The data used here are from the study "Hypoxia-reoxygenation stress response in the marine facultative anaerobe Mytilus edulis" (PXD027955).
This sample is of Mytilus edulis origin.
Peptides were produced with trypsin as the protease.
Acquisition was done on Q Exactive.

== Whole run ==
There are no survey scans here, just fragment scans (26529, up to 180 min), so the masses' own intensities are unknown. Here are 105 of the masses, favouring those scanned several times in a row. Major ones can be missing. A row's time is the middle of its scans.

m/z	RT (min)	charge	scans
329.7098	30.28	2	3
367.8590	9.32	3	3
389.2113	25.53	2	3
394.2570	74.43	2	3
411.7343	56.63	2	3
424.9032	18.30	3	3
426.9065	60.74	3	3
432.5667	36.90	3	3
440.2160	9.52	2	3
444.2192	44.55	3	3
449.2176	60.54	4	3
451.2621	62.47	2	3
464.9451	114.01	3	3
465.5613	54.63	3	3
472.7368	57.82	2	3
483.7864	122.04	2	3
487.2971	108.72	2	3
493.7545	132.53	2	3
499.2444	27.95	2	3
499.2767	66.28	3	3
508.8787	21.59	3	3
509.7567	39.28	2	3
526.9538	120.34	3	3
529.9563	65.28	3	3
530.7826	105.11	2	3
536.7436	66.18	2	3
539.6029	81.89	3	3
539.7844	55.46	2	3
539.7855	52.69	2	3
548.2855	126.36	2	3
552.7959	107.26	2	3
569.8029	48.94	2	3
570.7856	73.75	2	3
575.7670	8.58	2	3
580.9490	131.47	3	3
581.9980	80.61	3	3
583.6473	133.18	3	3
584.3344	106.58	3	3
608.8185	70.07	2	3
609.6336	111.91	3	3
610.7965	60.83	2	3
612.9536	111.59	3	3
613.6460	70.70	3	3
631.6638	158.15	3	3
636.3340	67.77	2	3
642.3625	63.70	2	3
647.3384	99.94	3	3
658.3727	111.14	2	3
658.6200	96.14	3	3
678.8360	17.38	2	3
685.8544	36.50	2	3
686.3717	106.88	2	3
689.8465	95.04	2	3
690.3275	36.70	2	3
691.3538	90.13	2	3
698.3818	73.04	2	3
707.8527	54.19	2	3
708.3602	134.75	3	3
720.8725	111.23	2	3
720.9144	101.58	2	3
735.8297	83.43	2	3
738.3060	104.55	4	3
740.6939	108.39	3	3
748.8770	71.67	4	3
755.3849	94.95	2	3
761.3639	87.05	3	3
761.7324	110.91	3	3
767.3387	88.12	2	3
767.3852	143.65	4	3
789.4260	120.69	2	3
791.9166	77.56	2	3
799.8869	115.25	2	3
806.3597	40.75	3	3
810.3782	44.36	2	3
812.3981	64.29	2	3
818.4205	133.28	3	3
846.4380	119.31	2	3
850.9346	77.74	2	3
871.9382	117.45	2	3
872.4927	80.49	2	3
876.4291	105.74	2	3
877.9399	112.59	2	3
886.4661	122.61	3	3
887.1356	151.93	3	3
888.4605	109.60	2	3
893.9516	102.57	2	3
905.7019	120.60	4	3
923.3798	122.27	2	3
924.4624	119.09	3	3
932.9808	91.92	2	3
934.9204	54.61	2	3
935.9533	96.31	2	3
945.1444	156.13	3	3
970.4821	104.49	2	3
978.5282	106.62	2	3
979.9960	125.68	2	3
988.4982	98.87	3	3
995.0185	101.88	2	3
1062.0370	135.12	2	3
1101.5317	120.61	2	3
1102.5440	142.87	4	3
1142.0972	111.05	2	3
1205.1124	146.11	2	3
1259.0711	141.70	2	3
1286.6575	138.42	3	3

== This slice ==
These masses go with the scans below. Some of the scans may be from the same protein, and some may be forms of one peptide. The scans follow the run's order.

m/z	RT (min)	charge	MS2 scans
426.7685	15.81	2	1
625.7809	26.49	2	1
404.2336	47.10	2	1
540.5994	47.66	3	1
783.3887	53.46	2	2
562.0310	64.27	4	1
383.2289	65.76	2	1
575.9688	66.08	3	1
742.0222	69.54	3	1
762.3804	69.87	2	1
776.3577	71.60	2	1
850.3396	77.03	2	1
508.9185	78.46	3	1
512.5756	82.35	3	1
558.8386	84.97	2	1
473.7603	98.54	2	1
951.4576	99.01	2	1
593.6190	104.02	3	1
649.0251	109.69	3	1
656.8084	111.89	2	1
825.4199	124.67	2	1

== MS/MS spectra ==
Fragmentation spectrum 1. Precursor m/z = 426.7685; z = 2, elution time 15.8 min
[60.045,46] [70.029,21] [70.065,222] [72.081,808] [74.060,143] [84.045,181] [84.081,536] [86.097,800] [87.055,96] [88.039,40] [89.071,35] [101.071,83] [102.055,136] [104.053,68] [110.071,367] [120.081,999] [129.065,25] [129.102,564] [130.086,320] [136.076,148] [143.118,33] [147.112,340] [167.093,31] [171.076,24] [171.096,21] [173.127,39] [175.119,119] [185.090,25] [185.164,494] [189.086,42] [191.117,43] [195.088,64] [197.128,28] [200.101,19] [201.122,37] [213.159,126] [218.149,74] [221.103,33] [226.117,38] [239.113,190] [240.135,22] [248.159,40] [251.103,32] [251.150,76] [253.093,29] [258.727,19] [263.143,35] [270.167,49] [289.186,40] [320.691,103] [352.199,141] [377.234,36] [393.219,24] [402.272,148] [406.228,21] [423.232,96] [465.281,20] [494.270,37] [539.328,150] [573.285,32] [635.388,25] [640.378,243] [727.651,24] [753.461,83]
Ions assigned:
147.11: y1 +K
218.15: y2 +A
289.19: y3 +A
402.27: y4 +L
539.33: y5 +H
270.17: y5²⁺
640.38: y6 +T
320.69: y6²⁺
753.46: y7 +L
377.23: y7²⁺
213.16: b2 +VL
635.39: b6
129.10: y1-H2O
130.09: y1-NH3
201.12: y2-NH3
185.16: a2
221.10: int(TH-H2O)
239.11: int(TH)
251.15: int(HL)
352.20: int(LTH)
423.23: int(THLA)
465.28: int(LTHL)
72.08: imm V
74.06: imm T
84.08: imm K-NH3
86.10: imm L/I
110.07: imm H
Top candidate: VLTHLAAK (high)
Protein: GDAP1 (MEDL_45447, A0A8S3TGL8)

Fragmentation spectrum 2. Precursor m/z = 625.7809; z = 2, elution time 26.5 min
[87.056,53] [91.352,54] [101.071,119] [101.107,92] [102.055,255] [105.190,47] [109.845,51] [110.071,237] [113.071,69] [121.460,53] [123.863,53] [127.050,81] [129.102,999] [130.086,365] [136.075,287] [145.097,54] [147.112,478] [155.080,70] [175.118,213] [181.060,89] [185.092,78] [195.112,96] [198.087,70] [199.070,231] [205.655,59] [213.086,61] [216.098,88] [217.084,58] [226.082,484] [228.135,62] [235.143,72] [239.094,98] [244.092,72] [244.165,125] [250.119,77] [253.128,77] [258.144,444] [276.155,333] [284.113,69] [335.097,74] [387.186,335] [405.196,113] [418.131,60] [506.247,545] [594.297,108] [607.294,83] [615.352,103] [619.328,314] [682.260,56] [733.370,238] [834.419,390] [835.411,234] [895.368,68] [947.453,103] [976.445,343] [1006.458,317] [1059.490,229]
Ions assigned:
147.11: y1 +K
276.16: y2 +E
405.20: y3 +E
506.25: y4 +T
619.33: y5 +L
733.37: y6 +N
834.42: y7 +T
1006.46: y9 +GD
244.09: b2 +EN
129.10: y1-H2O
130.09: y1-NH3
258.14: y2-H2O
387.19: y3-H2O
226.08: b2-H2O
102.06: a1
216.10: a2
228.14: int(NL)
87.06: imm N
101.11: imm K
Top candidate: ENGDTNLTEEK via the M+1 peak (high)
Protein: Kinesin light chain (MEDL_11661, A0A8S3QPN7)

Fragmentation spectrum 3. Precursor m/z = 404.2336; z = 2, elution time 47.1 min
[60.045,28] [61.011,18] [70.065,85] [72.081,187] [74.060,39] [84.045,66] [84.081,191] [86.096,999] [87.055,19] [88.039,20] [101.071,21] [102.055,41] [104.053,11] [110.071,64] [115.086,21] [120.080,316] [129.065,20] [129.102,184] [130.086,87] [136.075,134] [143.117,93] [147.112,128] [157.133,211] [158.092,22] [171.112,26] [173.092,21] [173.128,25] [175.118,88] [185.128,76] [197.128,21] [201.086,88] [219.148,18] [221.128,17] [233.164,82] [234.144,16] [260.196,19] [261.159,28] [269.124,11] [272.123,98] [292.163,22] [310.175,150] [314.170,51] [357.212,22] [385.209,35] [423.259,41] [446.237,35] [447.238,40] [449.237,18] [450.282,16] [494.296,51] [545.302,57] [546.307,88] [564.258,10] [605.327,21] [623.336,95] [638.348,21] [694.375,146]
Ions assigned:
147.11: y1 +K
310.18: y2 +Y
423.26: y3 +L
494.30: y4 +A
623.34: y5 +E
694.38: y6 +A
185.13: b2 +LA
314.17: b3 +E
385.21: b4 +A
129.10: y1-H2O
130.09: y1-NH3
292.16: y2-H2O
605.33: y5-H2O
157.13: a2
357.21: a4
173.09: int(AE-CO)
201.09: int(AE)
272.12: int(AEA)
84.05: imm E-H2O
84.08: imm K-NH3
86.10: imm L/I
102.06: imm E
136.08: imm Y
Top candidate: LAEALYK (high)
Protein: Kinesin light chain (MEDL_11661, A0A8S3QPN7)

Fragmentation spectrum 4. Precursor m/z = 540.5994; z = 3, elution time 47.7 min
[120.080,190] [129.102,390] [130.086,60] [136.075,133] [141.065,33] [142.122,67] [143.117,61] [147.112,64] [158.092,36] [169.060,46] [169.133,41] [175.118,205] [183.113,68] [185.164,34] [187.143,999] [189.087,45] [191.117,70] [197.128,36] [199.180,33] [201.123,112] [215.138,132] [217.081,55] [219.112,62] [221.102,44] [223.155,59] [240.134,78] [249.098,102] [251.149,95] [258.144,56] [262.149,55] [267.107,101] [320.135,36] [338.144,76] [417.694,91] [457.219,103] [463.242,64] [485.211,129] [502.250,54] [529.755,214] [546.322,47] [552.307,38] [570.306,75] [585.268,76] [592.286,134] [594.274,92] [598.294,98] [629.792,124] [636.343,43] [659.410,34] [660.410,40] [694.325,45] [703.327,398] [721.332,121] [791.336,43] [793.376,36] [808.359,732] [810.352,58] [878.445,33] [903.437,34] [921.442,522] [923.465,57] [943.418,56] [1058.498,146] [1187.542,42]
Ions assigned:
175.12: y1 +R
463.24: y3 +C[Carbamidomethyl]K
592.29: y4 +E
721.33: y5 +E
808.36: y6 +S
921.44: y7 +L
1058.50: y8 +H
529.76: y8²⁺
1187.54: y9 +E
594.27: y9²⁺
629.79: y10²⁺ +A
703.33: y11²⁺ +F
215.14: b2 +TI
158.09: y1-NH3
791.34: y6-NH3
903.44: y7-H2O
585.27: y9-H2O²⁺
694.33: y11-H2O²⁺
197.13: b2-H2O
187.14: a2
183.11: int(LS-H2O)
189.09: int(SE-CO)
191.12: int(FA-CO)
201.12: int(LS)
217.08: int(SE)
219.11: int(FA)
223.16: int(HL-CO)
249.10: int(EH-H2O)
251.15: int(HL)
267.11: int(EH)
320.14: int(AEH-H2O)
338.14: int(AEH)
485.21: int(FAEH)
120.08: imm F
Top candidate: TIFAEHLSEEC[Carbamidomethyl]KR (high)
Protein: RP-L3e (MEDL_31145, A0A8S3S6J4)

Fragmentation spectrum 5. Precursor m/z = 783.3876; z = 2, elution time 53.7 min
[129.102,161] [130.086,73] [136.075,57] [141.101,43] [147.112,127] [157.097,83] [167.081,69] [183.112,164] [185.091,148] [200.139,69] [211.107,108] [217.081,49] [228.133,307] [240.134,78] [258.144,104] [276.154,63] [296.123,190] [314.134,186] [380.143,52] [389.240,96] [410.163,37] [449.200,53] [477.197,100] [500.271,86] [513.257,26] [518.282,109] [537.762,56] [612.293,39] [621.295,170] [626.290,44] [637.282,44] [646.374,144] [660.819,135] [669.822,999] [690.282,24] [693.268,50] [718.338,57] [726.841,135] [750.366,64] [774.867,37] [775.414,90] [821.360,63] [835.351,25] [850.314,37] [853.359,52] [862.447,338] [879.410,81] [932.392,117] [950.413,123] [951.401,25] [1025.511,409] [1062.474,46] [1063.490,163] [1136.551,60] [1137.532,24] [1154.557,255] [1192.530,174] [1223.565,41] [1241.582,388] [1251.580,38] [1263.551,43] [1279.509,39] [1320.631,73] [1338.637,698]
Ions assigned:
147.11: y1 +K
276.15: y2 +E
389.24: y3 +L
518.28: y4 +E
646.37: y5 +K
775.41: y6 +E
862.45: y7 +S
1025.51: y8 +Y
513.26: y8²⁺
1154.56: y9 +E
1241.58: y10 +S
621.30: y10²⁺
1338.64: y11 +P
669.82: y11²⁺
726.84: y12²⁺ +N
228.13: b2 +IN
129.10: y1-H2O
130.09: y1-NH3
258.14: y2-H2O
500.27: y4-H2O
1136.55: y9-H2O
1137.53: y9-NH3
1223.57: y10-H2O
612.29: y10-H2O²⁺
1320.63: y11-H2O
660.82: y11-H2O²⁺
211.11: b2-NH3
200.14: a2
774.87: precursor-NH3²⁺
157.10: int(PS-CO)
167.08: int(PS-H2O)
185.09: int(PS)
217.08: int(SE)
296.12: int(PSE-H2O)
314.13: int(PSE)
380.14: int(SEY)
477.20: int(PSEY)
693.27: int(PSEYSE)
136.08: imm Y
Top candidate: INPSEYSEKELEK (high)
Protein: Glutamate dehydrogenase (MEDL_31120, A0A8S3S6K6)

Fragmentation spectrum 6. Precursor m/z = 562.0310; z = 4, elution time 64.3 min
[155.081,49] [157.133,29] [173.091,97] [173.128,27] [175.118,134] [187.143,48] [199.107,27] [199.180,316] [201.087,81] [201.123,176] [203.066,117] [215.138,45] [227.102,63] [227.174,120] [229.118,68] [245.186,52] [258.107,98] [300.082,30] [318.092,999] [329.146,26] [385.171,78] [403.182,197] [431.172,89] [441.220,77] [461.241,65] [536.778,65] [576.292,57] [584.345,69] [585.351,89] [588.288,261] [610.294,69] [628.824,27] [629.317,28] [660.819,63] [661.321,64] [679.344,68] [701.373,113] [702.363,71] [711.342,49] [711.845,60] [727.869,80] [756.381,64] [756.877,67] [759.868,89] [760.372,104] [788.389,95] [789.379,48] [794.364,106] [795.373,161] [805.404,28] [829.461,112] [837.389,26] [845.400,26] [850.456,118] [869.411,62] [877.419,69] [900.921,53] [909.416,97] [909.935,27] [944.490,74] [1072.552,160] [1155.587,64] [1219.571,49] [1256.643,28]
Ions assigned:
175.12: y1 +R
441.22: y3 +HE
588.29: y4 +F
701.37: y5 +I
829.46: y6 +K
944.49: y7 +D
1072.55: y9 +GA
536.78: y9²⁺
1219.57: y10 +M[Oxidation]
610.29: y10²⁺
660.82: y11²⁺ +T
711.34: y12²⁺ +T
759.87: y13²⁺ +P
788.39: y14²⁺ +G
845.40: y15²⁺ +N
909.42: y17²⁺ +GA
227.17: b2 +II
1155.59: y10-CH4SO
628.82: y11-CH4SO²⁺
679.34: y12-CH4SO²⁺
727.87: y13-CH4SO²⁺
756.38: y14-CH4SO²⁺
900.92: y17-NH3²⁺
199.18: a2
258.11: int(AEG)
329.15: int(AEGA)
661.32: y11²⁺+i
711.85: y12²⁺+i
756.88: y14-CH4SO²⁺+i
760.37: y13²⁺+i
Top candidate: IIAEGANGPTTM[Oxidation]GADKIFHER via the M+1 peak (fairly high); alternatively IIAEGAN[Deamidated]GPTTM[Oxidation]GADKIFHER (very low)
Protein: Glutamate dehydrogenase (MEDL_31120, A0A8S3S6K6)

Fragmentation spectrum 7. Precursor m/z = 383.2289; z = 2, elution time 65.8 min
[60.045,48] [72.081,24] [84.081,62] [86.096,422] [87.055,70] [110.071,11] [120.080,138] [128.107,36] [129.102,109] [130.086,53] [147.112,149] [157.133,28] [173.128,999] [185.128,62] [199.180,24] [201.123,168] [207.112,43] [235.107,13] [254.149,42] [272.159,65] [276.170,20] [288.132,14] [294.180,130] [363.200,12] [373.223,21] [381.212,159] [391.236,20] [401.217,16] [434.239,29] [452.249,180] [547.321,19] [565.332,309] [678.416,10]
Ions assigned:
147.11: y1 +K
294.18: y2 +F
381.21: y3 +S
452.25: y4 +A
565.33: y5 +L
678.42: y6 +L
201.12: b2 +SL
129.10: y1-H2O
130.09: y1-NH3
276.17: y2-H2O
363.20: y3-H2O
434.24: y4-H2O
547.32: y5-H2O
60.05: a1
173.13: a2
157.13: int(LA-CO)
185.13: int(LA)
207.11: int(SF-CO)
235.11: int(SF)
254.15: int(LAS-H2O)
272.16: int(LAS)
84.08: imm K-NH3
86.10: imm L/I
120.08: imm F
Top candidate: SLLASFK (high)
Protein: RP-L3e (MEDL_31145, A0A8S3S6J4)

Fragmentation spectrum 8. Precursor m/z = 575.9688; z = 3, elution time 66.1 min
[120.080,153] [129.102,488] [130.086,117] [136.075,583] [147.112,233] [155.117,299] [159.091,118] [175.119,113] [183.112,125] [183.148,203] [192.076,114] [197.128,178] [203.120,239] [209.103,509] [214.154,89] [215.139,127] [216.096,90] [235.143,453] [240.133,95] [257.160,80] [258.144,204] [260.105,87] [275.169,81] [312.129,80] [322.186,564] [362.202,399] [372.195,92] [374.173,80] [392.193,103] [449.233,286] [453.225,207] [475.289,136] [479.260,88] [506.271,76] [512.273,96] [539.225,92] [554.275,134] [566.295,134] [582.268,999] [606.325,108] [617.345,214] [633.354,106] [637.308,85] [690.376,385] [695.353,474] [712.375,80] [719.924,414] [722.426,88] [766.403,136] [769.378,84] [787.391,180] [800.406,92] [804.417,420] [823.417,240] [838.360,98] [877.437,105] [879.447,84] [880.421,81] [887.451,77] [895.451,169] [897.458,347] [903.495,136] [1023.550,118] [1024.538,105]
Ions assigned:
147.11: y1 +K
275.17: y2 +Q
362.20: y3 +S
475.29: y4 +I
633.35: y6 +GT
690.38: y7 +G
804.42: y8 +N
903.50: y9 +V
209.10: b2 +AH
322.19: b3 +I
453.23: b4 +M
582.27: b5 +E
695.35: b6 +I
823.42: b7 +Q
129.10: y1-H2O
130.09: y1-NH3
257.16: y2-H2O
258.14: y2-NH3
787.39: y8-NH3
554.28: a5
197.13: int(TI-H2O)
215.14: int(TI)
216.10: int(SQ)
374.17: int(IME)
Top candidate: AHIMEIQVNGGTISQK (high)
Protein: RP-L3e (MEDL_31145, A0A8S3S6J4)

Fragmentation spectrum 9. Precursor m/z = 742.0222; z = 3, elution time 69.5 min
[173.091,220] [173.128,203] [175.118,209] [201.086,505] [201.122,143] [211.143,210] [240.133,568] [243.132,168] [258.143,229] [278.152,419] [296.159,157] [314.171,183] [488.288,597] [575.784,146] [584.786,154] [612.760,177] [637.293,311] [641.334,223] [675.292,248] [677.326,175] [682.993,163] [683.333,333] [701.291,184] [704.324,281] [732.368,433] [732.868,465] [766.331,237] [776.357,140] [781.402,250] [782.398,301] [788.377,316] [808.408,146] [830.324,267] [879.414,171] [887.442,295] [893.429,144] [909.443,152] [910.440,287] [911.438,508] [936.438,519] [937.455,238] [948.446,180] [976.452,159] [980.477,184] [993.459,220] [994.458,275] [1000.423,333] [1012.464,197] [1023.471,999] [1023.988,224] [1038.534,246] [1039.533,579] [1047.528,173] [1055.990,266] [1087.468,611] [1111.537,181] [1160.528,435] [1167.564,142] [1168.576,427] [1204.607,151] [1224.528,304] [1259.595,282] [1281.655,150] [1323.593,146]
Ions assigned:
175.12: y1 +R
701.29: y5
830.32: y6 +E
1000.42: y8 +GL
1087.47: y9 +S
1224.53: y10 +H
612.76: y10²⁺
1323.59: y11 +V
776.36: y13²⁺ +DI
948.45: y16²⁺ +SEK
1012.46: y18²⁺ +GA
1055.99: y19²⁺ +S
704.32: y19³⁺
201.12: b2 +IS
258.14: b3 +G
788.38: b8
1281.66: b13
641.33: b13²⁺
887.44: b17²⁺
637.29: y5-CH4SO
766.33: y6-CH4SO
879.41: y7-CH4SO
936.44: y8-CH4SO
1023.47: y9-CH4SO
1160.53: y10-CH4SO
1259.60: y11-CH4SO
980.48: y18-CH4SO²⁺
1023.99: y19-CH4SO²⁺
240.13: b3-H2O
173.13: a2
Top candidate: ISGASEKDIVHSGLEYSM[Oxidation]ER (high)
Protein: Glutamate dehydrogenase (MEDL_31120, A0A8S3S6K6)

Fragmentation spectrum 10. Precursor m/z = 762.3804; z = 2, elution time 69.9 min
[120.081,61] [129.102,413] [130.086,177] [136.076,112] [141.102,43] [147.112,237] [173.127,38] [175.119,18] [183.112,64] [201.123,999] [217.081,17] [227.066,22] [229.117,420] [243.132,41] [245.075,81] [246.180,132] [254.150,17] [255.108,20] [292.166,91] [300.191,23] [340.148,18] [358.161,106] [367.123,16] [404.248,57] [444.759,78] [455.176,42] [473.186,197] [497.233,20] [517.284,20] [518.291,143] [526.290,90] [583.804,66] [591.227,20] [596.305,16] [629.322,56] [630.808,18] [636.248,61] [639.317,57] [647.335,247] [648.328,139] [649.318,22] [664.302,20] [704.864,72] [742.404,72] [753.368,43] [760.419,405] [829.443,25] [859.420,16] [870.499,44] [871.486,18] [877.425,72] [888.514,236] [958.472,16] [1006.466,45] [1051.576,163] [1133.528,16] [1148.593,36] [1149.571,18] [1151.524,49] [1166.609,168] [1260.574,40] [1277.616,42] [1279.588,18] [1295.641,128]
Ions assigned:
147.11: y1 +K
246.18: y2 +V
404.25: y4 +GT
518.29: y5 +N
647.34: y6 +E
760.42: y7 +I
888.51: y8 +K
444.76: y8²⁺
1051.58: y9 +Y
526.29: y9²⁺
1166.61: y10 +D
583.80: y10²⁺
1295.64: y11 +E
648.33: y11²⁺
704.86: y12²⁺ +L
229.12: b2 +DL
358.16: b3 +E
473.19: b4 +D
636.25: b5 +Y
877.43: b7 +KI
1006.47: b8 +E
129.10: y1-H2O
130.09: y1-NH3
629.32: y6-H2O
742.40: y7-H2O
870.50: y8-H2O
871.49: y8-NH3
517.28: y9-H2O²⁺
1148.59: y10-H2O
1149.57: y10-NH3
1277.62: y11-H2O
639.32: y11-H2O²⁺
340.15: b3-H2O
455.18: b4-H2O
859.42: b7-H2O
1260.57: b11-H2O
201.12: a2
753.37: precursor-H2O²⁺
217.08: int(ED-CO)
227.07: int(ED-H2O)
243.13: int(LE)
245.08: int(ED)
292.17: int(YK)
136.08: imm Y
Top candidate: DLEDYKIENGTVK (high)
Protein: Glutamate dehydrogenase (MEDL_31120, A0A8S3S6K6)

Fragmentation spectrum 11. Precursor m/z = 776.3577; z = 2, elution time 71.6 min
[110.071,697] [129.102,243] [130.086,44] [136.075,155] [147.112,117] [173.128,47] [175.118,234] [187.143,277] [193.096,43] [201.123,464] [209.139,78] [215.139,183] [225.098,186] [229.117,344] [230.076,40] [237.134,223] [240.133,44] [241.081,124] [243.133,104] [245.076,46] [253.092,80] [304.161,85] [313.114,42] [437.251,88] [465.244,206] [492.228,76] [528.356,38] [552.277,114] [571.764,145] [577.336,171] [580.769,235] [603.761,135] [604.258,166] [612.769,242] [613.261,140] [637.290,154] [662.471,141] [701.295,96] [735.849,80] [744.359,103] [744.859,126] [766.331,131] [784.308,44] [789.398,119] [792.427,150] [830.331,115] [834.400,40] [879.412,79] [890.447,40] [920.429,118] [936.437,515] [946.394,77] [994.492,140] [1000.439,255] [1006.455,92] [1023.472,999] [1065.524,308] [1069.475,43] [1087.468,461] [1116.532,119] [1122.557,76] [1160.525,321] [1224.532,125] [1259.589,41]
Against scan 9, the neutral mass is about 672.34 Da lighter. The peaks in common include that scan's y1, y5, y6, y8, y9, y10 and y10²⁺.
Ions assigned:
175.12: y1 +R
304.16: y2 +E
701.30: y5 +YSM[Oxidation]
830.33: y6 +E
1000.44: y8 +GL
1087.47: y9 +S
1224.53: y10 +H
612.77: y10²⁺
229.12: b2 +DI
465.24: b4 +VH
552.28: b5 +S
637.29: y5-CH4SO
766.33: y6-CH4SO
936.44: y8-CH4SO
1023.47: y9-CH4SO
1160.53: y10-CH4SO
580.77: y10-CH4SO²⁺
603.76: y10-H2O²⁺
604.26: y10-NH3²⁺
201.12: a2
437.25: a4
744.36: precursor-CH4SO²⁺
110.07: imm H
136.08: imm Y
744.86: precursor-CH4SO²⁺+i
Top candidate: DIVHSGLEYSM[Oxidation]ER (high)
Protein: Glutamate dehydrogenase (MEDL_31120, A0A8S3S6K6)

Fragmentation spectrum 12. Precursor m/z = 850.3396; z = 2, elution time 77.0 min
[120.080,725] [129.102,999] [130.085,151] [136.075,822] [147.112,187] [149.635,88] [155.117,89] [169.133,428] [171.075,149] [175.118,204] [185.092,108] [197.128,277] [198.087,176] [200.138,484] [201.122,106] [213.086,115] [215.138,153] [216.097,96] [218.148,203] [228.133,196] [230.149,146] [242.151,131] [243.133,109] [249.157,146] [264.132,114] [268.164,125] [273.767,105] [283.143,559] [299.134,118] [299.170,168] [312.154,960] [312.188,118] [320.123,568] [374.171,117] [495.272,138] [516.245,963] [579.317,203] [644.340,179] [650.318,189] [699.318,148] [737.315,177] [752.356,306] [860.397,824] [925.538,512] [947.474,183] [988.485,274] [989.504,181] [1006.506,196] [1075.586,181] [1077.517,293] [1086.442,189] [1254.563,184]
Ions assigned: no ion series assigned
Top candidate: unassigned

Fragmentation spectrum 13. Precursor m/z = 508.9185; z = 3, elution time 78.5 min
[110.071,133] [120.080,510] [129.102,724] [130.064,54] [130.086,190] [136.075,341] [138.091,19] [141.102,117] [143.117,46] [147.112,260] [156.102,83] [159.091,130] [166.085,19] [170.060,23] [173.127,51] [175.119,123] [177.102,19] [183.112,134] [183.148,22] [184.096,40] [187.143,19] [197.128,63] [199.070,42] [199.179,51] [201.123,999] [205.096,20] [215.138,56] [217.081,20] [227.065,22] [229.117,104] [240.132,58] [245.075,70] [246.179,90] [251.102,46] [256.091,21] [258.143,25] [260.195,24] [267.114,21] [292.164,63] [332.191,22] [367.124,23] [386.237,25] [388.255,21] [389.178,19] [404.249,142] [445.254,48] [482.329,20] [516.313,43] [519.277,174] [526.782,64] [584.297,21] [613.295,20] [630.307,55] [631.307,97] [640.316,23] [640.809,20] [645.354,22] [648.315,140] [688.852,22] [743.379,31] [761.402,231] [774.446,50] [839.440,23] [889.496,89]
Relative to scan 10, this peptide measures about 0.99 Da heavier. Recurring here: scan 10's b2, y1, y2 and y4. Shifted by that mass, divided by the ion's charge: scan 10's y5 to 519.28, y6 to 648.32, y7 to 761.40, y8 to 889.50, y8²⁺ to 445.25.
Ions assigned:
147.11: y1 +K
246.18: y2 +V
404.25: y4 +GT
519.28: y5 +N[Deamidated]
648.32: y6 +E
761.40: y7 +I
889.50: y8 +K
445.25: y8²⁺
526.78: y9²⁺ +Y
584.30: y10²⁺ +D
229.12: b2 +DL
129.10: y1-H2O
130.09: y1-NH3
386.24: y4-H2O
630.31: y6-H2O
201.12: a2
217.08: int(ED-CO)
227.07: int(ED-H2O)
240.13: int(GTV-H2O)
245.08: int(ED)
258.14: int(GTV)
292.16: int(YK)
136.08: imm Y
Top candidate: DLEDYKIEN[Deamidated]GTVK (high)
Protein: Glutamate dehydrogenase (MEDL_31120, A0A8S3S6K6)

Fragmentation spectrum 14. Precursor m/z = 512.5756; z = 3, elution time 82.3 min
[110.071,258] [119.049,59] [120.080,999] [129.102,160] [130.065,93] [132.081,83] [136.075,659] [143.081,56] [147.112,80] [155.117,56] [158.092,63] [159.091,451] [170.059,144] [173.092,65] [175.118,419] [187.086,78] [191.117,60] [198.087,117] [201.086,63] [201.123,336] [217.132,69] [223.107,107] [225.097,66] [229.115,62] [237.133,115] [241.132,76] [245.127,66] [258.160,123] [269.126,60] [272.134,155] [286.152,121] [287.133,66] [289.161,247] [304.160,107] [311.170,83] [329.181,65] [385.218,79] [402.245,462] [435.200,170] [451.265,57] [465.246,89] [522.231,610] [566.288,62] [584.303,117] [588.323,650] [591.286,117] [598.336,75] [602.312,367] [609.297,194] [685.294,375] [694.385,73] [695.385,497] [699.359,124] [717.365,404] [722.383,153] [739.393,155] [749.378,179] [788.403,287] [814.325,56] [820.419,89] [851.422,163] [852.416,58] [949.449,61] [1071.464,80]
Relative to scan 11, the neutral mass is about 16.00 Da lighter. The peaks in common include scan 11's b2, b4, y1 and y2. Moved by the same mass: that scan's y5 to 685.29, y9 to 1071.46.
Ions assigned:
175.12: y1 +R
304.16: y2 +E
435.20: y3 +M
522.23: y4 +S
685.29: y5 +Y
1071.46: y9
229.12: b2 +DI
465.25: b4 +VH
609.30: b6 +SG
722.38: b7 +L
851.42: b8 +E
158.09: y1-NH3
286.15: y2-H2O
287.13: y2-NH3
591.29: b6-H2O
201.12: a2
694.39: a7
110.07: imm H
136.08: imm Y
Top candidate: DIVHSGLEYSMER (high)
Protein: Glutamate dehydrogenase (MEDL_31120, A0A8S3S6K6)

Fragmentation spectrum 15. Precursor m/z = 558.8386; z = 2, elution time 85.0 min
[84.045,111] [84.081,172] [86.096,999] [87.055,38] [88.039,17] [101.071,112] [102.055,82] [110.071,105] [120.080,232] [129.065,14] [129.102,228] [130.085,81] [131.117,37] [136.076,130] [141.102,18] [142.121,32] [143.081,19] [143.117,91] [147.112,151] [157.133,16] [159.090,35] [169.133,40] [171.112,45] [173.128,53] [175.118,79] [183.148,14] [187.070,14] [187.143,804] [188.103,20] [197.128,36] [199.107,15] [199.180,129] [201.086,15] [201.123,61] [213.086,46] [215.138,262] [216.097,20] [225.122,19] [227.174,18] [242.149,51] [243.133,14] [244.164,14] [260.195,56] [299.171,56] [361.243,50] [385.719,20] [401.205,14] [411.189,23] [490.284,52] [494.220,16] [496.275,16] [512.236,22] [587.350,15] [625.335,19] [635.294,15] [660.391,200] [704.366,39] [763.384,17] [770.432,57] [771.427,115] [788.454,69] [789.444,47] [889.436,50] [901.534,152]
Ions assigned:
147.11: y1 +K
260.20: y2 +L
361.24: y3 +T
490.28: y4 +E
660.39: y6 +GL
788.45: y7 +Q
901.53: y8 +I
215.14: b2 +TI
129.10: y1-H2O
130.09: y1-NH3
770.43: y7-H2O
771.43: y7-NH3
385.72: y7-H2O²⁺
197.13: b2-H2O
496.28: b5-NH3
187.14: a2
143.12: int(GL-CO)
171.11: int(GL)
199.18: int(II-CO)
225.12: int(LE-H2O)
227.17: int(II)
242.15: int(IQ)
243.13: int(LE)
299.17: int(IQG)
401.21: int(GLET)
84.05: imm E-H2O
84.08: imm K-NH3
86.10: imm L/I
101.07: imm Q
102.06: imm E
Top candidate: TIIQGLETLK via the M+1 peak (high)
Protein: Kinesin light chain (MEDL_11661, A0A8S3QPN7)

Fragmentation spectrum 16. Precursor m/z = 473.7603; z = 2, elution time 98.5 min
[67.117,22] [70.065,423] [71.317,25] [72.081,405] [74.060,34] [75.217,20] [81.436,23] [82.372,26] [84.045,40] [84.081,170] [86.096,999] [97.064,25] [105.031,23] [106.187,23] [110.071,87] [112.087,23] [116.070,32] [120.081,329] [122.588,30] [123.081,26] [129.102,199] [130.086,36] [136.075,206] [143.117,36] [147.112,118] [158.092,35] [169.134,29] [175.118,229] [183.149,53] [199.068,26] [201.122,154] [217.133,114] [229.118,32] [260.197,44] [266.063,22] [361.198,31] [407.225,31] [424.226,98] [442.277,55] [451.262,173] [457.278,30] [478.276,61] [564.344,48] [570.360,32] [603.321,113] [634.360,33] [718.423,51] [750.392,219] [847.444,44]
Ions assigned:
175.12: y1 +R
361.20: y2 +W
603.32: y4 +EL
750.39: y5 +F
847.44: y6 +P
424.23: y6²⁺
158.09: y1-NH3
169.13: a2
70.07: imm P
72.08: imm V
84.05: imm E-H2O
86.10: imm L/I
112.09: imm R-NH3
120.08: imm F
Top candidate: VPFELWR (fairly high)
Protein: GPR101 (MEDL_63934, A0A8S3V783)

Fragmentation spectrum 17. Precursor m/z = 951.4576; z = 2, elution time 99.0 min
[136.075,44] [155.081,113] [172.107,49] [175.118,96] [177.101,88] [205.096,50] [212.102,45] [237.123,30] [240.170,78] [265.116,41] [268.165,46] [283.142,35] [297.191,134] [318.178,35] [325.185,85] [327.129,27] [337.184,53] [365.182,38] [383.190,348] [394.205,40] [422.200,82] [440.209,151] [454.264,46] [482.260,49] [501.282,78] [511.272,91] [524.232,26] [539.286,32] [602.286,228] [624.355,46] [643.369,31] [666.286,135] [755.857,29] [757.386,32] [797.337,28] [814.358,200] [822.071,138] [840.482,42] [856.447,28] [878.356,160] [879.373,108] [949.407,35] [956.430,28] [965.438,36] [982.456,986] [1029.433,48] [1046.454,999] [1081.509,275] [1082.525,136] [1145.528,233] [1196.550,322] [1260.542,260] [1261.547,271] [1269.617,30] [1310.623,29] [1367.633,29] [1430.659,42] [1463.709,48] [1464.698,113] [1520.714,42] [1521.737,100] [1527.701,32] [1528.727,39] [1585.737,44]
Ions assigned:
175.12: y1 +R
666.29: y6
878.36: y8 +PD
949.41: y9 +A
1046.45: y10 +P
1145.53: y11 +V
1260.54: y12 +D
1430.66: y14 +GI
1527.70: y15 +P
205.10: b2 +GF
318.18: b3 +I
757.39: b8
856.45: b9 +V
602.29: y6-CH4SO
982.46: y10-CH4SO
1029.43: y10-NH3
1196.55: y12-CH4SO
1463.71: y15-CH4SO
755.86: y15-NH3²⁺
511.27: b6-H2O
624.36: b7-H2O
177.10: a2
212.10: int(GPG)
268.17: int(IGP)
325.19: int(IGPG)
383.19: int(PGID)
482.26: int(PGIDV)
1261.55: y12+i
Top candidate: GFIGPGIDVPAPDM[Oxidation]GTGER (high)
Protein: Glutamate dehydrogenase (MEDL_31120, A0A8S3S6K6)

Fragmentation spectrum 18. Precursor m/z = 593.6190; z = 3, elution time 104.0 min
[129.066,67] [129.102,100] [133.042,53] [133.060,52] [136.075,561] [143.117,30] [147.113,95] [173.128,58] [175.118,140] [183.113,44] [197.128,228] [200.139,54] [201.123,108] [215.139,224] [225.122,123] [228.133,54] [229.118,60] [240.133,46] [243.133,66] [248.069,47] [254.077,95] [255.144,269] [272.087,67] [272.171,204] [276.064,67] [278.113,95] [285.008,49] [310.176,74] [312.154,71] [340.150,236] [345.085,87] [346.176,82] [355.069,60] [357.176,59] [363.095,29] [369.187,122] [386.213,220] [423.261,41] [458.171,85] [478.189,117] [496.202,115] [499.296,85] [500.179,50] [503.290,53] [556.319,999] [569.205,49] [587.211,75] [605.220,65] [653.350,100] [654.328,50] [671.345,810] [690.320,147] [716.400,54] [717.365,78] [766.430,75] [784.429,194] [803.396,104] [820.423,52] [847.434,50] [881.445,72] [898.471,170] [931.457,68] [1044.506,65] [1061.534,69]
Ions assigned:
175.12: y1 +R
272.17: y2 +P
386.21: y3 +N
499.30: y4 +I
556.32: y5 +G
671.35: y6 +D
784.43: y7 +L
898.47: y8 +N
1061.53: y9 +Y
243.13: b2 +EI
605.22: b5 +DC[Carbamidomethyl]S
255.14: y2-NH3
369.19: y3-NH3
881.45: y8-NH3
1044.51: y9-NH3
225.12: b2-H2O
340.15: b3-H2O
500.18: b4-H2O
587.21: b5-H2O
215.14: a2
173.13: int(SI-CO)
183.11: int(SI-H2O)
200.14: int(NL-CO)
201.12: int(SI)
228.13: int(NL)
229.12: int(ID)
248.07: int(C[Carbamidomethyl]S)
276.06: int(DC[Carbamidomethyl])
278.11: int(YN)
345.09: int(DC[Carbamidomethyl]S-H2O)
363.10: int(DC[Carbamidomethyl]S)
133.04: imm C(cam)
136.08: imm Y
Top candidate: EIDC[Carbamidomethyl]SIYNLDGINPR (high)
Protein: Glutamate dehydrogenase (MEDL_31120, A0A8S3S6K6)

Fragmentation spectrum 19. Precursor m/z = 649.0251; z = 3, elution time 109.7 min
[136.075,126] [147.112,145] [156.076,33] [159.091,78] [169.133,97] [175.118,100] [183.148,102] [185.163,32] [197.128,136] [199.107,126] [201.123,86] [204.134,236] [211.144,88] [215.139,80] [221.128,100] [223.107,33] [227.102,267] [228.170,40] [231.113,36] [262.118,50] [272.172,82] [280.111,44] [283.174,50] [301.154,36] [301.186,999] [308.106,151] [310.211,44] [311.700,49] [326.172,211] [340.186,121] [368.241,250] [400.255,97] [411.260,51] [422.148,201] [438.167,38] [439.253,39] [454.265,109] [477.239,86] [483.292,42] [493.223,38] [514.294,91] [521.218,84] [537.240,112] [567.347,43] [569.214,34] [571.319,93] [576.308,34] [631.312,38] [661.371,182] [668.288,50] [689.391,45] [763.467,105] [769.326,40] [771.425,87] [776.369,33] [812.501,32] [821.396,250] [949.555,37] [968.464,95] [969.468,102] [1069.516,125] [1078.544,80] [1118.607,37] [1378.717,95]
Ions assigned:
147.11: y1 +K
204.13: y2 +G
301.19: y3 +P
400.26: y4 +V
514.29: y5 +N
661.37: y6 +F
821.40: y7 +C[Carbamidomethyl]
968.46: y8 +F
1069.52: y9 +T
1378.72: y12 +PVL
211.14: b2 +LP
340.19: b3 +E
439.25: b4 +V
567.35: b5 +K
763.47: b7 +PV
283.17: y3-H2O
183.15: a2
411.26: a4
169.13: int(PV-CO)
197.13: int(PV)
199.11: int(PE-CO)
215.14: int(LT)
227.10: int(PE)
228.17: int(VK)
262.12: int(FN)
280.11: int(FC[Carbamidomethyl]-CO)
308.11: int(FC[Carbamidomethyl])
310.21: int(PVL)
326.17: int(PEV)
422.15: int(C[Carbamidomethyl]FN)
454.27: int(PEVK)
521.22: int(C[Carbamidomethyl]FNV)
569.21: int(FC[Carbamidomethyl]FN)
969.47: y8+i
Top candidate: LPEVKPVLTFC[Carbamidomethyl]FNVPGK (high)
Protein: PAT complex subunit CCDC47 (MEDL_14961, A0A8S3QXI2)

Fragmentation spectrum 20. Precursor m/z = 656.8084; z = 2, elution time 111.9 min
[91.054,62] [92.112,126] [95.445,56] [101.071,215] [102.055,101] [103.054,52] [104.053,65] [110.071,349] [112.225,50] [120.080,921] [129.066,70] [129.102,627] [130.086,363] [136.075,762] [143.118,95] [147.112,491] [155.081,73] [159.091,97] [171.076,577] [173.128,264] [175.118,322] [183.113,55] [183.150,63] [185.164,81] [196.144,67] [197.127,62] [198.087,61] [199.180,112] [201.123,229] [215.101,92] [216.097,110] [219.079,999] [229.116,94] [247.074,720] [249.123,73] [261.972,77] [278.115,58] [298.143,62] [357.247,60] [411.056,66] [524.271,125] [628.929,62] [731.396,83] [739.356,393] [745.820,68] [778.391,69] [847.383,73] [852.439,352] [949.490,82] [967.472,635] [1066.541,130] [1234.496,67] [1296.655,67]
Ions assigned:
147.11: y1 +K
524.27: y4 +FTE
739.36: y6 +SQ
852.44: y7 +L
967.47: y8 +D
1066.54: y9 +V
247.07: b2 +DM
129.10: y1-H2O
130.09: y1-NH3
219.08: a2
173.13: int(LS-CO)
183.11: int(LS-H2O)
198.09: int(SQ-H2O)
201.12: int(LS)
215.10: int(VD)
216.10: int(SQ)
229.12: int(DL)
249.12: int(FT)
101.07: imm Q
102.06: imm E
104.05: imm M
120.08: imm F
Top candidate: DMVDLSQFTEK (high)
Protein: PAT complex subunit CCDC47 (MEDL_14961, A0A8S3QXI2)

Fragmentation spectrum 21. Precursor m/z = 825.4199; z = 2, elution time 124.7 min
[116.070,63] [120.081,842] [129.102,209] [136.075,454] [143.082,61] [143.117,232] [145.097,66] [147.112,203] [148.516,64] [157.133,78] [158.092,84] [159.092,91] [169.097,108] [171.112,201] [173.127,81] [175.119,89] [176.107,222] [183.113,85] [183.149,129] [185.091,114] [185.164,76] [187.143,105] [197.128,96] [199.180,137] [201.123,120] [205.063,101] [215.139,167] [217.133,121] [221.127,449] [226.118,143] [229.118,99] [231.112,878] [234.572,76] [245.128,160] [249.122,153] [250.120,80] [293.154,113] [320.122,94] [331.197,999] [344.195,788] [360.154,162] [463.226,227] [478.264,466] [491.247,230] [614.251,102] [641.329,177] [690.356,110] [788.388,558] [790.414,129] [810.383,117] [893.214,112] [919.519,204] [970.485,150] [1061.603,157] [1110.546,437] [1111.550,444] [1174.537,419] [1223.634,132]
Ions assigned:
147.11: y1 +K
331.20: y3 +PS
478.26: y4 +F
641.33: y5 +Y
970.49: y8 +DTL
1174.54: y10 +GM[Oxidation]
249.12: b2 +FT
129.10: y1-H2O
1110.55: y10-CH4SO
231.11: b2-H2O
344.20: b3-H2O
221.13: a2
143.12: int(LG-CO)
171.11: int(LG)
185.09: int(PS)
187.14: int(TL-CO)
197.13: int(TL-H2O)
205.06: int(GM[Oxidation])
215.14: int(TL)
217.13: int(FP-CO)
245.13: int(FP)
120.08: imm F
136.08: imm Y
1111.55: y10-CH4SO+i
Top candidate: FTLLGM[Oxidation]DTLYFPSK via the M+1 peak (high)
Protein: GDAP1 (MEDL_45447, A0A8S3TGL8)

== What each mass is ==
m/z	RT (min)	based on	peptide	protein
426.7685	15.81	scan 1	VLTHLAAK	GDAP1 (A0A8S3TGL8)
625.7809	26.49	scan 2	ENGDTNLTEEK via the M+1 peak	Kinesin light chain (A0A8S3QPN7)
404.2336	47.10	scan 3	LAEALYK	Kinesin light chain (A0A8S3QPN7)
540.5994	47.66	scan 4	TIFAEHLSEEC[Carbamidomethyl]KR	RP-L3e (A0A8S3S6J4)
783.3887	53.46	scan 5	INPSEYSEKELEK	Glutamate dehydrogenase (A0A8S3S6K6)
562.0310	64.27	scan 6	IIAEGANGPTTM[Oxidation]GADKIFHER via the M+1 peak	Glutamate dehydrogenase (A0A8S3S6K6)
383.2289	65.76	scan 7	SLLASFK	RP-L3e (A0A8S3S6J4)
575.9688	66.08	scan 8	AHIMEIQVNGGTISQK	RP-L3e (A0A8S3S6J4)
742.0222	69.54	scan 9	ISGASEKDIVHSGLEYSM[Oxidation]ER	Glutamate dehydrogenase (A0A8S3S6K6)
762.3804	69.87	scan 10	DLEDYKIENGTVK	Glutamate dehydrogenase (A0A8S3S6K6)
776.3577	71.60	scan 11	DIVHSGLEYSM[Oxidation]ER	Glutamate dehydrogenase (A0A8S3S6K6)
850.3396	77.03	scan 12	unknown	-
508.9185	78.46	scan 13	DLEDYKIEN[Deamidated]GTVK	Glutamate dehydrogenase (A0A8S3S6K6)
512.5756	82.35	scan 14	DIVHSGLEYSMER	Glutamate dehydrogenase (A0A8S3S6K6)
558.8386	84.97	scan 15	TIIQGLETLK via the M+1 peak	Kinesin light chain (A0A8S3QPN7)
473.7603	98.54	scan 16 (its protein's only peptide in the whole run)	VPFELWR	GPR101 (A0A8S3V783) (rests on one peptide)
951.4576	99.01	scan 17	GFIGPGIDVPAPDM[Oxidation]GTGER	Glutamate dehydrogenase (A0A8S3S6K6)
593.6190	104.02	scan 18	EIDC[Carbamidomethyl]SIYNLDGINPR	Glutamate dehydrogenase (A0A8S3S6K6)
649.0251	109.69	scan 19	LPEVKPVLTFC[Carbamidomethyl]FNVPGK	PAT complex subunit CCDC47 (A0A8S3QXI2)
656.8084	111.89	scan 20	DMVDLSQFTEK	PAT complex subunit CCDC47 (A0A8S3QXI2)
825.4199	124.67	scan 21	FTLLGM[Oxidation]DTLYFPSK via the M+1 peak	GDAP1 (A0A8S3TGL8)

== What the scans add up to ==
- Scans 1 and 21: 2 peptides of GDAP1 (MEDL_45447, A0A8S3TGL8). These scans cover residues 155-162 and 243-256 of its 321 residues.
- Scans 2, 3 and 15: 3 peptides of Kinesin light chain (MEDL_11661, A0A8S3QPN7). These scans cover residues 39-48, 68-78 and 478-484 of its 707 residues.
- Scans 4, 7 and 8: 3 peptides of RP-L3e (MEDL_31145, A0A8S3S6J4). These scans cover residues 104-116, 178-193 and 350-356 of its 403 residues.
- Scans 5, 6, 9, 10, 11, 13, 14, 17 and 18: 7 peptides of Glutamate dehydrogenase (MEDL_31120, A0A8S3S6K6). These scans cover residues 164-176, 189-207, 308-335, 376-396 and 473-492 of its 534 residues.
- Scans 19 and 20: 2 peptides of PAT complex subunit CCDC47 (MEDL_14961, A0A8S3QXI2). These scans cover residues 133-143 and 207-223 of its 335 residues.